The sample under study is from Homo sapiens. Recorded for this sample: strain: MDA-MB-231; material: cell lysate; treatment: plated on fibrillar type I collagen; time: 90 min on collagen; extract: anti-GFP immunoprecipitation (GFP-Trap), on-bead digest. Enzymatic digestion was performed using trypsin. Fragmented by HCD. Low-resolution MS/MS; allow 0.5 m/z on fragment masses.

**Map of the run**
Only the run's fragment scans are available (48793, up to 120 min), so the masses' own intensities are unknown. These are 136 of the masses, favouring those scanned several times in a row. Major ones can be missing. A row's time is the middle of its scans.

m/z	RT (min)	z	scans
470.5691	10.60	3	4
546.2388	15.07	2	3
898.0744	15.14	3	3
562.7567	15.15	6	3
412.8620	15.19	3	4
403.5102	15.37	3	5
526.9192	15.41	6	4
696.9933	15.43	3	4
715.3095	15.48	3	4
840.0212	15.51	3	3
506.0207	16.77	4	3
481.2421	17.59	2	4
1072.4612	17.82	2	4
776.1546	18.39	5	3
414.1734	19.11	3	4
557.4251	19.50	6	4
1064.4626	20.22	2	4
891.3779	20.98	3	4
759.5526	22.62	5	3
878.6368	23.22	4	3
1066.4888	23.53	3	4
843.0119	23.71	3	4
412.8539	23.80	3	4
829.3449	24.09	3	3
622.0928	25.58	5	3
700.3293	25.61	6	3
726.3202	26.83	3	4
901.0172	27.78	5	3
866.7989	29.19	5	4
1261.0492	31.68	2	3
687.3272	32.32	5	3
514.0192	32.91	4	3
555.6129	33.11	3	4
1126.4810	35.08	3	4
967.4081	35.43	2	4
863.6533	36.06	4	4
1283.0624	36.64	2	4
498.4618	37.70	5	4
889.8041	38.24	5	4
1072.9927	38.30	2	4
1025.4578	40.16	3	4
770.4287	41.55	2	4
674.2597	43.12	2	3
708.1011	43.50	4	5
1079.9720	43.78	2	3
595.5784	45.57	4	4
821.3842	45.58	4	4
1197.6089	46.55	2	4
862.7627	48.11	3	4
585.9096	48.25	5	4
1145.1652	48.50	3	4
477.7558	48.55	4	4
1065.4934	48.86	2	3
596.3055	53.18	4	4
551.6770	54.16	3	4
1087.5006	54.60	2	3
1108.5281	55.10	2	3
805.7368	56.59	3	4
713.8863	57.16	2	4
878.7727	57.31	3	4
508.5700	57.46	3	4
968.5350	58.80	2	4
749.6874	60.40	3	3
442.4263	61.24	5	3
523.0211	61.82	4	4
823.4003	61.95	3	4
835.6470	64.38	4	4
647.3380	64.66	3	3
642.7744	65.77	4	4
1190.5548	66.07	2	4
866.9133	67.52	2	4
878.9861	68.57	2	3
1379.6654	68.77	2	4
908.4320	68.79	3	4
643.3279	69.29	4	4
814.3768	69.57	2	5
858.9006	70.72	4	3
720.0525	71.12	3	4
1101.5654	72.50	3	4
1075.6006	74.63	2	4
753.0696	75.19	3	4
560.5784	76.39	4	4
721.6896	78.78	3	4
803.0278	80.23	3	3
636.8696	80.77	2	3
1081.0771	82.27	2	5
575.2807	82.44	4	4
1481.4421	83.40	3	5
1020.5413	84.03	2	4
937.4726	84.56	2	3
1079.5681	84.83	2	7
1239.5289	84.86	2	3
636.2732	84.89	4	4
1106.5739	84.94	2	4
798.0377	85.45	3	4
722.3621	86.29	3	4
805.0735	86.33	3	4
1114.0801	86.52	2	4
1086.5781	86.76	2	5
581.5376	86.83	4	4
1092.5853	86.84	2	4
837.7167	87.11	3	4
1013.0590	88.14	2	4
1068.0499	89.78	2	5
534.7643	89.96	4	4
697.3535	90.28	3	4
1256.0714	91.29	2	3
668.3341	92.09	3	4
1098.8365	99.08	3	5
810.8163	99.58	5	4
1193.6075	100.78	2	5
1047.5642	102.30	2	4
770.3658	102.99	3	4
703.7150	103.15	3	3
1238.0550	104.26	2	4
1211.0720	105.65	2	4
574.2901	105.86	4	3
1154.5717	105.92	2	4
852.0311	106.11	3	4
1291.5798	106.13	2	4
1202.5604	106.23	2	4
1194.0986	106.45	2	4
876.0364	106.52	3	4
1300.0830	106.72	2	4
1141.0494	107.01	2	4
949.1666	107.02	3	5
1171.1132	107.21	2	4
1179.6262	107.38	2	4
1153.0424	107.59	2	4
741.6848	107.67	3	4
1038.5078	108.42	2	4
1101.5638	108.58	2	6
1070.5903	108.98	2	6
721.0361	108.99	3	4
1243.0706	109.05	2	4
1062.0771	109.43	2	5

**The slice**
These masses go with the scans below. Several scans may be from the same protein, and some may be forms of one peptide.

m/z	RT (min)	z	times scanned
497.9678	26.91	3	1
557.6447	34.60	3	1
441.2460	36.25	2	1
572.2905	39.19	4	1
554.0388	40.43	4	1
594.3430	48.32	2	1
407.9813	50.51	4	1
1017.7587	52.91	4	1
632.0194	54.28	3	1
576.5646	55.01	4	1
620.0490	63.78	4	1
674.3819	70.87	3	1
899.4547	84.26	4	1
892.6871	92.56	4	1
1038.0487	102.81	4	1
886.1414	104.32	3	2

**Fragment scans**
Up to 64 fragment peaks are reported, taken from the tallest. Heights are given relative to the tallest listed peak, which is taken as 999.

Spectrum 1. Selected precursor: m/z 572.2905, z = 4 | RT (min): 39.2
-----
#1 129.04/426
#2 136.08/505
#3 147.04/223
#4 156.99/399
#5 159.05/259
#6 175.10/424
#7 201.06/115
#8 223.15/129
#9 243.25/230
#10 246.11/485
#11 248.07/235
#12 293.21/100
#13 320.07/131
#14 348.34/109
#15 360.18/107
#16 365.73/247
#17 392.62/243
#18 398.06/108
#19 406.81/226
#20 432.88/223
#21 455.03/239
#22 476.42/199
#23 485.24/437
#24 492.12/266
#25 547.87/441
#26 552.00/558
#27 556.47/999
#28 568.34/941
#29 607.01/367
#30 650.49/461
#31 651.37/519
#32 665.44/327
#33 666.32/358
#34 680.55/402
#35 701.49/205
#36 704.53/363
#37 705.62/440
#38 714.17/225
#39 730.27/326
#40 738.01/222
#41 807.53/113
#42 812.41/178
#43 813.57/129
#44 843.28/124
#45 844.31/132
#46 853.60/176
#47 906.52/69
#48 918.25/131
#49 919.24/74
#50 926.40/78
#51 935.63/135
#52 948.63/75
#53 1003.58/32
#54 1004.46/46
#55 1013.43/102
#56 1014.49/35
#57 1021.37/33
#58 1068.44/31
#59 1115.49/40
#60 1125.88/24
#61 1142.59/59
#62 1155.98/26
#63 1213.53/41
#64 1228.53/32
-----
Plausible peptides:
1) KERVEAVNM(+15.99)AEGIIHDTETK | very strong, 99%
From: Stress-70 protein, mitochondrial (HSPA9, P38646)
Peak identities:
129.04  y1-H2O
147.04  y1
248.07  y2
360.18  y3-NH3
365.73  y6++
406.81  b7++
607.01  y11++
666.32  b12++
680.55  b18+++ or y12++
730.27  y6
738.01  y13++
812.41  b7
843.28  y7
926.40  b8
1013.43  y9
1014.49  y9 iso1
1142.59  y10
1213.53  y11

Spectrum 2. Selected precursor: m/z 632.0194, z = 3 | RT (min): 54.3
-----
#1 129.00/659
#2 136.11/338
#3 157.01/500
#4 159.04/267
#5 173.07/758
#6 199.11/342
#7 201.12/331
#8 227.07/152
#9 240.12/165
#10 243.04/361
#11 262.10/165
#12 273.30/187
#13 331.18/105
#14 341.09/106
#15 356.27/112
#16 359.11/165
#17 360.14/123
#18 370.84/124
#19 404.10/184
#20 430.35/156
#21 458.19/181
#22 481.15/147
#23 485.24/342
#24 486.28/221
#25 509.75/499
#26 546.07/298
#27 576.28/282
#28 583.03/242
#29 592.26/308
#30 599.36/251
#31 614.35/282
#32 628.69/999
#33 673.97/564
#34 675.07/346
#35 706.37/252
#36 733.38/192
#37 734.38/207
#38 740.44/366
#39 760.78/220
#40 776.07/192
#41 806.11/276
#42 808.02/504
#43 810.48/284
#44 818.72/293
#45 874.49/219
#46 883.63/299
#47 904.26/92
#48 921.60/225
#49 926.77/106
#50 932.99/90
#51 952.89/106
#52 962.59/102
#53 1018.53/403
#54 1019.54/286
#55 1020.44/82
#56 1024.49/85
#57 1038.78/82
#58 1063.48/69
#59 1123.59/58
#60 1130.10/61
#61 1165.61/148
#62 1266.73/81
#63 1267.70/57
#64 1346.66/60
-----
Plausible peptides:
1) KELSAVTFPDIIRNYK | very strong, 99%
From: Signal transducer and activator of transcription 1-alpha/beta (STAT1, P42224)
Peak identities:
129.00  y1-H2O
136.11  immonium Y
240.12  b2-H2O
458.19  b4
509.75  y8++
592.26  b11-H2O++
874.49  b15++ or y15-H2O++
883.63  y15++
921.60  y7
1018.53  y8
1019.54  y8 iso1
1165.61  y9
1266.73  y10
1267.70  y10 iso1

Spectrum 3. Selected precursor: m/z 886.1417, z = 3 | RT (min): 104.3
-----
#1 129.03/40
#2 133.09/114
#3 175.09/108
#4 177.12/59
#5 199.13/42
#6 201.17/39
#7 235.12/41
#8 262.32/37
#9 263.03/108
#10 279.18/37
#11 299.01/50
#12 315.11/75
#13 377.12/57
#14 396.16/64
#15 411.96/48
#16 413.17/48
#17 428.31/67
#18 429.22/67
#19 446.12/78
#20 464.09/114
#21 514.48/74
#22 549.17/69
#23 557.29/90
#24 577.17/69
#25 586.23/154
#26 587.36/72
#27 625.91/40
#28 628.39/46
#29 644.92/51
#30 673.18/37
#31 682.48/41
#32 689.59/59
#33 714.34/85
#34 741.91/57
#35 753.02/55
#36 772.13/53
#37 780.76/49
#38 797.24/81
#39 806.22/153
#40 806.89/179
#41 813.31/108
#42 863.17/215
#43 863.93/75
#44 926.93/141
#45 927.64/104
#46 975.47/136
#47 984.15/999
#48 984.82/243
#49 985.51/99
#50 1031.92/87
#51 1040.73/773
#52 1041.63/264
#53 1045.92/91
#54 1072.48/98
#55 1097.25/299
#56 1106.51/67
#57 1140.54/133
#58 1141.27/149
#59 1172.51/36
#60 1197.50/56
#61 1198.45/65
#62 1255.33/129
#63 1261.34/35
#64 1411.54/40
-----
Plausible peptides:
1) FDNSLINQIENLNIQVEDIRIR | very strong, 99%
From: Lysyl oxidase homolog 2 (LOXL2, Q9Y4K0)
Peak identities:
175.09  y1
235.12  a2
263.03  b2
279.18  y4++
377.12  b3
446.12  b4-H2O
464.09  b4
549.17  a5
557.29  y4
577.17  b5
628.39  y10++
644.92  b11++
673.18  b6-NH3
741.91  y12++
806.89  y13++
863.17  y14++
926.93  y15++
975.47  y16-NH3++ or y16-H2O++
984.15  y16++
1031.92  y17-H2O++ or y17-NH3++
1040.73  y17++
1097.25  y18++
1140.54  y19++
1197.50  y20++
1255.33  y21++

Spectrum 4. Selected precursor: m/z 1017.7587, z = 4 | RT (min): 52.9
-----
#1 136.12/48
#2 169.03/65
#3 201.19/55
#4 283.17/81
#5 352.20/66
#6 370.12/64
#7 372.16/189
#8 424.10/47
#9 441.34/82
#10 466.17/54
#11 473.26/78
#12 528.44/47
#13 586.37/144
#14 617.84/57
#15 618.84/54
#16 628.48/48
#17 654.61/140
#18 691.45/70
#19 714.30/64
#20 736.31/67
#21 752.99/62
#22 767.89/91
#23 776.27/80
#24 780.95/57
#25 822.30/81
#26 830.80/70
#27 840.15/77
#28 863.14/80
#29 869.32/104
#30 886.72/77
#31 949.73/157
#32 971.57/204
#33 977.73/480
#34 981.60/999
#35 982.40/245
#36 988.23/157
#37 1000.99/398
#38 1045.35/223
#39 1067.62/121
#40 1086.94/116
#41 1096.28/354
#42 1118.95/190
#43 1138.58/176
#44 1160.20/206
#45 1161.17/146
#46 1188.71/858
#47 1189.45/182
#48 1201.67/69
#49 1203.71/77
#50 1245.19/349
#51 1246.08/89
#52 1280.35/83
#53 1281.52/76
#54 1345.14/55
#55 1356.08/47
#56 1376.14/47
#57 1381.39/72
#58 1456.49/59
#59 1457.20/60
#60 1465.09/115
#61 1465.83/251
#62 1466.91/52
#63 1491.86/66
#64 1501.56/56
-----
Plausible peptides:
1) ISNSATYSGSVAPANSALGQTQPSDQDTLVQRAEHIPAGK via the M+1 peak | strong, 90%
From: PDZ and LIM domain protein 5 (PDLIM5, Q96HC4)
Peak identities:
136.12  immonium Y
201.19  b2
372.16  y4
441.34  b9++
473.26  b5
767.89  y14++ or y21-H2O+++
822.30  y8
830.80  y23+++
981.60  y18++
1000.99  y29+++
1067.62  b11
1096.28  y20++
1138.58  b12
1160.20  y21++
1188.71  y22++
1245.19  y23++
1381.39  y26++
1456.49  y28-H2O++
1465.09  y28++
1491.86  y29-H2O++

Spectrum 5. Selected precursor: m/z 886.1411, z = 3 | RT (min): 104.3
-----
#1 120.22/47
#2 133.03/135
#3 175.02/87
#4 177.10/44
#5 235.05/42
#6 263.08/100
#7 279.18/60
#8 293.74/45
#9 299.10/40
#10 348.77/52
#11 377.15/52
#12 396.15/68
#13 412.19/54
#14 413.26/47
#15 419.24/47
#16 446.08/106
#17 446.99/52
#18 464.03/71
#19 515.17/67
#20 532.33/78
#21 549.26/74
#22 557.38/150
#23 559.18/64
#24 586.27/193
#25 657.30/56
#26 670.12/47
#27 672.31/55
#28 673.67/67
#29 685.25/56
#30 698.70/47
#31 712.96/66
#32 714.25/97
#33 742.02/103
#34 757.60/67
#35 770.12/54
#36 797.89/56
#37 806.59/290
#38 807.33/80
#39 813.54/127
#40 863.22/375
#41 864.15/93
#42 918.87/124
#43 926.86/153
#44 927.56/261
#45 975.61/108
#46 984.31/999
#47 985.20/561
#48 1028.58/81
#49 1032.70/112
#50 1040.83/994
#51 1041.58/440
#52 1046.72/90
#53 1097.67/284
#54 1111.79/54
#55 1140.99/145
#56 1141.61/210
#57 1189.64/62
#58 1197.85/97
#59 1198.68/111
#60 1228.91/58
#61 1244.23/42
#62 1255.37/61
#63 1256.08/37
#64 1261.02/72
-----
Same precursor as scan 3 and at about the same time. Shared peaks include that scan's y13++, y14++, y15++, y16++, y17++, y19++, y20++ and y21++.
Plausible peptides:
1) FDNSLINQIENLNIQVEDIRIR | very strong, 99%
From: Lysyl oxidase homolog 2 (LOXL2, Q9Y4K0)
Peak identities:
175.02  y1
235.05  a2
263.08  b2
279.18  y4++
377.15  b3
446.08  b4-H2O
464.03  b4
549.26  a5
557.38  y4
559.18  b5-H2O
742.02  y12++
806.59  y13++
863.22  y14++
926.86  y15++
984.31  y16++
1028.58  y8
1040.83  y17++
1041.58  b18-H2O++
1140.99  y19++
1141.61  y9
1197.85  y20++
1255.37  y21++

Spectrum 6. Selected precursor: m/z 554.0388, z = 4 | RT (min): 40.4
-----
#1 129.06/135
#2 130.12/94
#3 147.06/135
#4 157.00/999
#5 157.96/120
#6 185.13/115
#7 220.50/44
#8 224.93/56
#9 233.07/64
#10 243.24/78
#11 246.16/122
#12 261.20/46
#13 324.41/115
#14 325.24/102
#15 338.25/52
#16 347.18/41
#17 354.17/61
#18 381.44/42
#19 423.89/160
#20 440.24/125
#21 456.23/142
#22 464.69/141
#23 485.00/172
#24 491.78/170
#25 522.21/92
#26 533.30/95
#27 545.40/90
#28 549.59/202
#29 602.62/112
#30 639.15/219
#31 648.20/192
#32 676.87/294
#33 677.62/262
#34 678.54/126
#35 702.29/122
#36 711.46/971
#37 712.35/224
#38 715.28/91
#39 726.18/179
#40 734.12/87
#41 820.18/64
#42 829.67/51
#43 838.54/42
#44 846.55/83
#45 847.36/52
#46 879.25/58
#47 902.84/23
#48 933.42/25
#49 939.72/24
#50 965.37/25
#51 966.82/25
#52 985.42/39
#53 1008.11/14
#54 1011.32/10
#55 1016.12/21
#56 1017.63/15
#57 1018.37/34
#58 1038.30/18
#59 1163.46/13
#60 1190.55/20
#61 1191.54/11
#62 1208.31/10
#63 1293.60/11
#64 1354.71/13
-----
Plausible peptides:
1) AISHEHSPSDLEAHFVPLVK | very strong, 98%
From: Serine/threonine-protein phosphatase 2A 65 kDa regulatory subunit A alpha isoform (PPP2R1A, P30153)
Peak identities:
129.06  y1-H2O
147.06  y1
157.00  a2
185.13  b2
246.16  y2
338.25  b6++
456.23  y4
522.21  b10-H2O++
549.59  precursor-H2O++++
602.62  y16+++
648.20  y17+++
702.29  y6
726.18  y13++
838.54  y15++
879.25  b16++
902.84  y16++
1354.71  y12

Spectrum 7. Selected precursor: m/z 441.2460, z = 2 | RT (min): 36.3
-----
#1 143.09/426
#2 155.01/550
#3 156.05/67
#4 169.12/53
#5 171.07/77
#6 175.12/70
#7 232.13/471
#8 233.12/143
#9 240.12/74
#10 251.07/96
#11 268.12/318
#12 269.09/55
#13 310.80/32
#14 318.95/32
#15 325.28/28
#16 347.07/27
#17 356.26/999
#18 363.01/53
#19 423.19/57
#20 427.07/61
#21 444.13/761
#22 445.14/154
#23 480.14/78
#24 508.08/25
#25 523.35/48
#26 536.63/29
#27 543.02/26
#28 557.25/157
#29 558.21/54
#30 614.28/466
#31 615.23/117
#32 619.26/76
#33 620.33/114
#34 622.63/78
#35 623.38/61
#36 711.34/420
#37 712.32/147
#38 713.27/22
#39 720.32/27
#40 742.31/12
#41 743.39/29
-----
Plausible peptides:
1) GIPGLPDGR | very strong, 99%
From: Multifunctional protein CAD (CAD, P27708)
Peak identities:
143.09  a2
171.07  b2
175.12  y1
232.13  y2
240.12  a3
251.07  b3-NH3
268.12  b3
325.28  b4
347.07  y3
356.26  y7++
427.07  y4-NH3
444.13  y4
445.14  y4 iso1
557.25  y5
558.21  y5 iso1
614.28  y6
615.23  y6 iso1
711.34  y7
712.32  y7 iso1

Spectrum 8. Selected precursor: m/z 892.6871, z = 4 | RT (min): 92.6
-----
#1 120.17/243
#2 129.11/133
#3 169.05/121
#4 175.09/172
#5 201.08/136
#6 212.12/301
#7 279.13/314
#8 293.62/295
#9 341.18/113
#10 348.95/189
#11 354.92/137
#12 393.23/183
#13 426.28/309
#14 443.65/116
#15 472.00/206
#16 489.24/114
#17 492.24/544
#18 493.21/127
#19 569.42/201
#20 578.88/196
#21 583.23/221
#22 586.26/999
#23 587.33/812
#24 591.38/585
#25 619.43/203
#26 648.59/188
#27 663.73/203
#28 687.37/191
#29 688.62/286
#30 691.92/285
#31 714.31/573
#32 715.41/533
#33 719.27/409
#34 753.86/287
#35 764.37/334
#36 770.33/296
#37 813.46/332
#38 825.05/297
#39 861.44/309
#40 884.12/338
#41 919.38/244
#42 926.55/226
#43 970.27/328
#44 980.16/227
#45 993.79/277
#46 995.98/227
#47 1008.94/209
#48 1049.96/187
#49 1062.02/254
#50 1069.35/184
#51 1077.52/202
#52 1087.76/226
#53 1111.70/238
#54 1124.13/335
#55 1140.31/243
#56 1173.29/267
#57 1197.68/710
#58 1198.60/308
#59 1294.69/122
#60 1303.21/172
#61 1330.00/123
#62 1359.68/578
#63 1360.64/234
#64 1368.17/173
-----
Plausible peptides:
1) FSQM(+15.99)LHPIFEEASDVIKEEFPNENQVVFAR via the M+1 peak | strong, 90%
From: Endoplasmic reticulum resident protein 44 (ERP44, Q9BS26)
Peak identities:
175.09  y1
393.23  y3
492.24  y4
493.21  y4 iso1
591.38  y5
663.73  b17+++
688.62  b11++
719.27  y6
970.27  b8
1111.70  y28+++
1124.13  b19++
1173.29  y10
1197.68  b20++
1303.21  b22++

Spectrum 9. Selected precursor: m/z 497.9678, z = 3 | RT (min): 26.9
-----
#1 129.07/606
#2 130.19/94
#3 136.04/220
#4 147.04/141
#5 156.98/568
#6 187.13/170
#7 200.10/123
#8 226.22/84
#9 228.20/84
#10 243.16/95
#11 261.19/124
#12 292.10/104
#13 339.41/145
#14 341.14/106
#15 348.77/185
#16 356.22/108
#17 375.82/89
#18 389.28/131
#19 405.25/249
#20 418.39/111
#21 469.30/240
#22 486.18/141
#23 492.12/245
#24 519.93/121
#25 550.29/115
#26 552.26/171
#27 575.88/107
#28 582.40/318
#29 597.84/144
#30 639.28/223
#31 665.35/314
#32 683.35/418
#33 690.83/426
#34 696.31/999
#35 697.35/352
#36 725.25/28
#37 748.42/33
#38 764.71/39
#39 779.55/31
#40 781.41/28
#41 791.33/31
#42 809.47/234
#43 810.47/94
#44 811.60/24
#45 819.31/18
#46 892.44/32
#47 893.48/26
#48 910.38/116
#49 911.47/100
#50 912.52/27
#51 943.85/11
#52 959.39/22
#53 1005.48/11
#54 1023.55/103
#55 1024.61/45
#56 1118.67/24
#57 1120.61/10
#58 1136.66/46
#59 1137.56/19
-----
Plausible peptides:
1) KNILLTIGSYKNK | very strong, 99%
From: Multifunctional protein CAD (CAD, P27708)
Peak identities:
129.07  y1-H2O
136.04  immonium Y
147.04  y1
243.16  b2
261.19  y2
348.77  y6++
356.22  b3
389.28  y3
405.25  y7++
418.39  b8-H2O++
469.30  b4
492.12  precursor-H2O+++
552.26  y4
582.40  b5
639.28  y5
683.35  b6
696.31  y6
697.35  y6 iso1
779.55  b7-NH3
791.33  y7-H2O
809.47  y7
810.47  y7 iso1
892.44  y8-H2O
910.38  y8
1023.55  y9
1024.61  y9 iso1
1118.67  y10-H2O
1136.66  y10
1137.56  y10 iso1

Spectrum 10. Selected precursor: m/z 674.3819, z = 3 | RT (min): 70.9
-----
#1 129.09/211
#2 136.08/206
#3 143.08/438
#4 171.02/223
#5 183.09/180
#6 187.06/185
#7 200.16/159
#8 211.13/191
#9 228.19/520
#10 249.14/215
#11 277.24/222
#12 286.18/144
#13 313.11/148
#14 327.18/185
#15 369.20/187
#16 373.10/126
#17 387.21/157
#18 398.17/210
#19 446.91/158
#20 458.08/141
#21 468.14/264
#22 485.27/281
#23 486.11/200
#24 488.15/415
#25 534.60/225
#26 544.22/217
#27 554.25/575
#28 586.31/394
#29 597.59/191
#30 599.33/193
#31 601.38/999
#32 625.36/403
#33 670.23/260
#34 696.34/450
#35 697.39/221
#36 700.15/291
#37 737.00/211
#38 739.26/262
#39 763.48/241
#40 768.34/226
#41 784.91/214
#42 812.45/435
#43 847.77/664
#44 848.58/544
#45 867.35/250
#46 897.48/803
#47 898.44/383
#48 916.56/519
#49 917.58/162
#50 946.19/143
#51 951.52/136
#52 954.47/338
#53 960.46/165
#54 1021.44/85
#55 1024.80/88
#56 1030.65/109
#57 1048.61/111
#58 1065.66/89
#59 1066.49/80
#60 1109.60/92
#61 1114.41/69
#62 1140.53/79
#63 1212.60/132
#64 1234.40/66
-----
Plausible peptides:
1) INVAVDRLPSFLAAPNAPR | very strong, 99%
From: Pyridine nucleotide-disulfide oxidoreductase domain-containing protein 2 (PYROXD2, Q8N2H3)
Peak identities:
200.16  a2
211.13  b2-NH3
228.19  b2
313.11  y6++
327.18  b3
398.17  b4
554.25  y5
625.36  y6
696.34  y7
697.39  y7 iso1
768.34  b7
812.45  y15++
847.77  y16++
897.48  y17++
954.47  y18++
1065.66  b10
1140.53  y11
1212.60  b11

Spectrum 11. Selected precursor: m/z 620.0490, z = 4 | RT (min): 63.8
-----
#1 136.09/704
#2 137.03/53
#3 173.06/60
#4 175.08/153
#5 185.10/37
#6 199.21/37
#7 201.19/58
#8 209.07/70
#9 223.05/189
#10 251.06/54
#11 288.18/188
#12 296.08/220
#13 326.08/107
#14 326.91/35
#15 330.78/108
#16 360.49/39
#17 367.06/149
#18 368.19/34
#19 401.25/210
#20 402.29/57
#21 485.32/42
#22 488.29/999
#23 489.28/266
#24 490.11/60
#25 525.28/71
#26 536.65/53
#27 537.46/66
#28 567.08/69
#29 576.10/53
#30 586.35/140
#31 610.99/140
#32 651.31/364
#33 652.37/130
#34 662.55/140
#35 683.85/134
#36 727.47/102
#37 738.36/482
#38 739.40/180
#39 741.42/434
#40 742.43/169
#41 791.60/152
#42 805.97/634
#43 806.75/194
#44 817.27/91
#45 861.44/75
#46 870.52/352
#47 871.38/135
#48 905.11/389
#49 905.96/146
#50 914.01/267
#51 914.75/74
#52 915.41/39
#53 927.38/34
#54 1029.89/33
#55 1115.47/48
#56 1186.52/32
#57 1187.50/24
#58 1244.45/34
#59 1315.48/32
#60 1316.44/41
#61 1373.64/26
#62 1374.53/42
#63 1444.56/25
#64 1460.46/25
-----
Plausible peptides:
1) SAHAGTYEVRFFDEESYSLLR | very strong, 99%
From: Translocon-associated protein subunit delta (SSR4, P51571)
Peak identities:
136.09  immonium Y
175.08  y1
201.19  y3++
288.18  y2
296.08  b3
326.08  y5++
367.06  b4
368.19  b4 iso1
401.25  y3
402.29  y3 iso1
488.29  y4
489.28  y4 iso1
525.28  b6
536.65  b10++
651.31  y5
652.37  y5 iso1
683.85  b12++
738.36  y6
739.40  y6 iso1
741.42  b13++
805.97  b14++
817.27  b8
861.44  b15-H2O++
870.52  b15++
905.11  b16-H2O++
914.01  b16++
1029.89  b18-H2O++
1186.52  y20-H2O++

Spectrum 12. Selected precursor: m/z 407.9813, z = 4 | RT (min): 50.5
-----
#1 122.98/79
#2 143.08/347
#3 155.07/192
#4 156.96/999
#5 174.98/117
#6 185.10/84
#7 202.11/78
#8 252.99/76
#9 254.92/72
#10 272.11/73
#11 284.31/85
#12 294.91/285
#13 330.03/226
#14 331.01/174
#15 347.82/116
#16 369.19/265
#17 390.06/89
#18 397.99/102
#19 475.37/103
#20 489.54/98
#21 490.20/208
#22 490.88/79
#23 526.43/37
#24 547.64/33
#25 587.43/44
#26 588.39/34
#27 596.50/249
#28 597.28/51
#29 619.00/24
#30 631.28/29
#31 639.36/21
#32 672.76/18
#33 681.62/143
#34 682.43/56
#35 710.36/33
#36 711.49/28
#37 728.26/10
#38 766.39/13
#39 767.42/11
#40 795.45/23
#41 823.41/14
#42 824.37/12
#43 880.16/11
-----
Plausible peptides:
1) GIPGLPDGRFHLPPR | very strong, 99%
From: Multifunctional protein CAD (CAD, P27708)
Peak identities:
143.08  a2
156.96  y1-H2O
174.98  y1
185.10  y3++
272.11  y2
369.19  y3
397.99  y10+++
490.20  y8++
547.64  y9++
587.43  y10-H2O++
596.50  y10++
681.62  y12++
766.39  y6

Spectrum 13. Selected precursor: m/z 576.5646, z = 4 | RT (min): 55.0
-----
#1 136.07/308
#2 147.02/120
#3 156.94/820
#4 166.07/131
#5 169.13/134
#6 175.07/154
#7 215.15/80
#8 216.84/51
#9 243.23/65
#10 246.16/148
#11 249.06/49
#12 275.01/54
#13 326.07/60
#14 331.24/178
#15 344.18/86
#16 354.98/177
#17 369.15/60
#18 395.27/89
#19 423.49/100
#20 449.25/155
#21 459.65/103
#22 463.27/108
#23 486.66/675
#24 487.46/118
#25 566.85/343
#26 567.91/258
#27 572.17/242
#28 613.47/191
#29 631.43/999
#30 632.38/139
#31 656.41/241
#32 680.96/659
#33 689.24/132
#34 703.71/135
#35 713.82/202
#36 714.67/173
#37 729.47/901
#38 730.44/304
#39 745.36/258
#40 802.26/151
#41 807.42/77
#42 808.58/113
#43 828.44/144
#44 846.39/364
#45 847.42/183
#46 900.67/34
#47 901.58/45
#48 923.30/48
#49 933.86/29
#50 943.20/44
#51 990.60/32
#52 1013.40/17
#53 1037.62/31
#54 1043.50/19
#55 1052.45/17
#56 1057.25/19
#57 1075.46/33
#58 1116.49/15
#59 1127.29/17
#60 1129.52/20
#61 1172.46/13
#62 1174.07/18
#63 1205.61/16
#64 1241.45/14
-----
Plausible peptides:
1) YGVRVLGTPVETIELTEDRR | very strong, 99%
From: Multifunctional protein CAD (CAD, P27708)
Peak identities:
136.07  immonium Y
156.94  y1-H2O
166.07  y2++
175.07  y1
331.24  y2
395.27  y6++
459.65  y7++
486.66  y12+++
566.85  y9++
572.17  precursor-H2O++++
631.43  y10++
680.96  y11++
729.47  y12++
745.36  b7
808.58  y14++
828.44  b8-H2O
846.39  b8
847.42  b8 iso1

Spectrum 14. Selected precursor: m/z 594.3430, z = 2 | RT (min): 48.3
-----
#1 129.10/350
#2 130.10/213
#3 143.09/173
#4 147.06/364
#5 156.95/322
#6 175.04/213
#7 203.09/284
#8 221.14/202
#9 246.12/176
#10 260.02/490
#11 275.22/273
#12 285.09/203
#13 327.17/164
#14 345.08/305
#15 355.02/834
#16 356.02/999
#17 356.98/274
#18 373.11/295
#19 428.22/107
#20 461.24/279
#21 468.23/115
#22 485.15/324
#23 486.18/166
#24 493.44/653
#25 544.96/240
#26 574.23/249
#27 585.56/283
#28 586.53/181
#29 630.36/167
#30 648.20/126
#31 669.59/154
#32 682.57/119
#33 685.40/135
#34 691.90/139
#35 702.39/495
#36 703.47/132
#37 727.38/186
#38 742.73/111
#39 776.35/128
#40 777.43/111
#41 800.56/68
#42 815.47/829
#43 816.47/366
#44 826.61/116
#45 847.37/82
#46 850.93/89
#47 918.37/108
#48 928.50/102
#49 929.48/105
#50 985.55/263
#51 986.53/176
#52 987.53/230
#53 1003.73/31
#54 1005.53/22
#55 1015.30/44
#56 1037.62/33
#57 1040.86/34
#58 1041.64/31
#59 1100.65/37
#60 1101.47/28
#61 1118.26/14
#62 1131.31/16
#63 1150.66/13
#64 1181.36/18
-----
Plausible peptides:
1) SDGLLQLWKK | very strong, 99%
From: Pleckstrin homology-like domain family A member 1 (PHLDA1, Q8WV24)
Peak identities:
129.10  y1-H2O
147.06  y1
175.04  a2
203.09  b2
260.02  b3
275.22  y2
345.08  a4
355.02  b4-H2O
373.11  b4
461.24  y3
468.23  b5-H2O
493.44  y8++
574.23  y4
585.56  precursor-H2O++
685.40  y5-NH3
702.39  y5
703.47  y5 iso1
727.38  b7
815.47  y6
816.47  y6 iso1
928.50  y7
985.55  y8
986.53  y8 iso1
1100.65  y9
1101.47  y9 iso1

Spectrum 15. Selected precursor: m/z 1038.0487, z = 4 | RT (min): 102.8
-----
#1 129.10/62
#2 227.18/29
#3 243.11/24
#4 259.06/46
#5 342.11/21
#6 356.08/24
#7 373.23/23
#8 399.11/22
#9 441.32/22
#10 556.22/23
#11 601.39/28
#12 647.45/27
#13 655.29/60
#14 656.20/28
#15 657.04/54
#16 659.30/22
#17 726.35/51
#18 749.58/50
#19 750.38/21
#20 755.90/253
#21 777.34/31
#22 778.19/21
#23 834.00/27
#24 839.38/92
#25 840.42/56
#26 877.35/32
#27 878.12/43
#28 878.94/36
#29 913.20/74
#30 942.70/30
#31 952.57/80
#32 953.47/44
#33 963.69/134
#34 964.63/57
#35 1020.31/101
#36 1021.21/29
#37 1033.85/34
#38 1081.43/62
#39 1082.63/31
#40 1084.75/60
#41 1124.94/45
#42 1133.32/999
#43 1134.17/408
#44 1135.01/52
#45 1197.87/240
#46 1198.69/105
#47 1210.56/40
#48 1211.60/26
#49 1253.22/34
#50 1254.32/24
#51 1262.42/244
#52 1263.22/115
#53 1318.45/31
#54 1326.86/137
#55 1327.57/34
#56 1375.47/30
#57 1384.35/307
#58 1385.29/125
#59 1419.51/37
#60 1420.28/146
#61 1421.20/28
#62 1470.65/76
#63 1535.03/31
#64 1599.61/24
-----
Plausible peptides:
1) IKQADVALLEETADEEEPELTASLPRELTLQDVELLK | very strong, 99%
From: E3 ubiquitin-protein ligase TRIM32 (TRIM32, Q13049)
Peak identities:
129.10  y1-H2O
243.11  y2-NH3
342.11  a3
356.08  y3-NH3
373.23  y3
441.32  b4
556.22  b5
601.39  y5
655.29  b6
656.20  b6 iso1
726.35  b7
755.90  y20+++
777.34  y13++
834.00  y14++
839.38  b8
840.42  b8 iso1
952.57  b9
953.47  b9 iso1
963.69  y17++
1020.31  y18++
1081.43  b10
1082.63  b10 iso1
1084.75  y19++
1133.32  y20++
1197.87  y21++
1210.56  b11
1211.60  b11 iso1
1262.42  y22++
1326.86  y23++
1384.35  y24++
1535.03  y27++

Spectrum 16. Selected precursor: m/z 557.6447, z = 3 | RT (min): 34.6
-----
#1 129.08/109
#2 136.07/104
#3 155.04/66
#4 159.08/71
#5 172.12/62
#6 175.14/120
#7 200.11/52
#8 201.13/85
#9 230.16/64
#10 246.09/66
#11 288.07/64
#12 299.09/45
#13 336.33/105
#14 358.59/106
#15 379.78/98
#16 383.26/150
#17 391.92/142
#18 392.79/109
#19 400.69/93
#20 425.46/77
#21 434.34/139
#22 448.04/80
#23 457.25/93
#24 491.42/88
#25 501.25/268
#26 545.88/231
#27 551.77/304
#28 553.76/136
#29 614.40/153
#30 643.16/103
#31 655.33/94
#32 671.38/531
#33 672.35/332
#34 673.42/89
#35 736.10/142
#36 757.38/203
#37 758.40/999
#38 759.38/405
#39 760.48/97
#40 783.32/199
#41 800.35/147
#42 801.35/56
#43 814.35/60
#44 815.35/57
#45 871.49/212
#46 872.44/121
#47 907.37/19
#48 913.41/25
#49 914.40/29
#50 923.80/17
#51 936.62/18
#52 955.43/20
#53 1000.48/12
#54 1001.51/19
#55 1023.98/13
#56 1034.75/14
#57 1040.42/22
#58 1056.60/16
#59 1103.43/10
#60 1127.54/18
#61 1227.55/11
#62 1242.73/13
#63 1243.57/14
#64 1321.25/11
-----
Plausible peptides:
1) QATKDAGQISGLNVLR | very strong, 99%
From: Stress-70 protein, mitochondrial (HSPA9, P38646)
Peak identities:
172.12  a2
175.14  y1
200.11  b2
288.07  y2
336.33  y6++
379.78  y7++
391.92  b8-H2O++
400.69  b8++
457.25  b9++
491.42  y9-H2O++ or y14+++
501.25  y4
551.77  precursor-H2O+++
614.40  y5
643.16  b13++
655.33  b7-NH3
671.38  y6
758.40  y7
759.38  y7 iso1
783.32  b8-NH3
800.35  b8
801.35  b8 iso1
871.49  y8
872.44  y8 iso1
913.41  b9
1000.48  b10
1040.42  b11-NH3
1056.60  y10
1127.54  y11
1242.73  y12

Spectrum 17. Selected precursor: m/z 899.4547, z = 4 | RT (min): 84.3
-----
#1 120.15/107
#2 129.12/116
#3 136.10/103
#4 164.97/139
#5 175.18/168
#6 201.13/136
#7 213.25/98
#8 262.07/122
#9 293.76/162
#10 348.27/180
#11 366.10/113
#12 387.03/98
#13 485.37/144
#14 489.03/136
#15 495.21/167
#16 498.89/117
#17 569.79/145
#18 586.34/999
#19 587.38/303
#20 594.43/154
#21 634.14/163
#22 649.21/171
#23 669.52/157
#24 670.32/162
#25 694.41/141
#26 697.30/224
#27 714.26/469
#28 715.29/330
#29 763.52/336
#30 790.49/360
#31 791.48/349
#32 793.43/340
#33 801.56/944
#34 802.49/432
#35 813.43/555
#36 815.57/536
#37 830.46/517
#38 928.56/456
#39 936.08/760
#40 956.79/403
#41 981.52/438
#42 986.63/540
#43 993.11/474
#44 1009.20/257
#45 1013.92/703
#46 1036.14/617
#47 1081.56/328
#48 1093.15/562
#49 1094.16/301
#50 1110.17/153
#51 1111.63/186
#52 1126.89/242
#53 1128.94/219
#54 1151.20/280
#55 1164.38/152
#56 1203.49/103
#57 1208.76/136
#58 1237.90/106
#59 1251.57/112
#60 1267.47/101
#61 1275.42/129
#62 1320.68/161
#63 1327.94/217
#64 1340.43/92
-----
Plausible peptides:
1) M(+15.99)AEIGEHVAPSEAANSLEQAQAAAERLGYPVLVR via the M+1 peak | weak, 50%
From: Multifunctional protein CAD (CAD, P27708), if the peptide is right
Peak identities:
120.15  a1
136.10  immonium Y
175.18  y1
201.13  b2-H2O
348.27  b3
387.03  y3
569.79  b11++
634.14  b12++
936.08  y17++
1036.14  y19++
1081.56  b21-H2O++
1093.15  y20++
1128.94  y21++
1164.38  y22++
1267.47  b12
1320.68  y25++ or b13-H2O

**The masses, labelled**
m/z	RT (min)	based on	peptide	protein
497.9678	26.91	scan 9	KNILLTIGSYKNK	CAD
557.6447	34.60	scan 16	QATKDAGQISGLNVLR	HSPA9
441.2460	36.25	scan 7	GIPGLPDGR	CAD
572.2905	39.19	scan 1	KERVEAVNM(+15.99)AEGIIHDTETK	HSPA9
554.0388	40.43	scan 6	AISHEHSPSDLEAHFVPLVK	PPP2R1A
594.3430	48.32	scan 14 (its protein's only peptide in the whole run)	SDGLLQLWKK	PHLDA1 (rests on one peptide)
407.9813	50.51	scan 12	GIPGLPDGRFHLPPR	CAD
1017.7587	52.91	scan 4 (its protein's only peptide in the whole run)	ISNSATYSGSVAPANSALGQTQPSDQDTLVQRAEHIPAGK via the M+1 peak	PDLIM5 (rests on one peptide)
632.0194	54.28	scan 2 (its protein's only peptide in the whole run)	KELSAVTFPDIIRNYK	STAT1 (rests on one peptide)
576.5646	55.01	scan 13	YGVRVLGTPVETIELTEDRR	CAD
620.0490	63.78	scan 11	SAHAGTYEVRFFDEESYSLLR	SSR4
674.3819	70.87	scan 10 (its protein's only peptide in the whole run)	INVAVDRLPSFLAAPNAPR	PYROXD2 (rests on one peptide)
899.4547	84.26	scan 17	M(+15.99)AEIGEHVAPSEAANSLEQAQAAAERLGYPVLVR via the M+1 peak (uncertain)	CAD, if the peptide is right
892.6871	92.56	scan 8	FSQM(+15.99)LHPIFEEASDVIKEEFPNENQVVFAR via the M+1 peak	ERP44
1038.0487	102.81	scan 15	IKQADVALLEETADEEEPELTASLPRELTLQDVELLK	TRIM32
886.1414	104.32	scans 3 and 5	FDNSLINQIENLNIQVEDIRIR	LOXL2

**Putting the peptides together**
- Scans 1 and 16: 2 peptides of Stress-70 protein, mitochondrial (HSPA9, P38646). These scans cover residues 203-218 and 576-595 of its 679 residues.
- Scans 7, 9, 12 and 13: 4 peptides of Multifunctional protein CAD (CAD, P27708). These scans cover residues 497-516, 1313-1325 and 1840-1854 of its 2225 residues. Scan 17 may belong here too.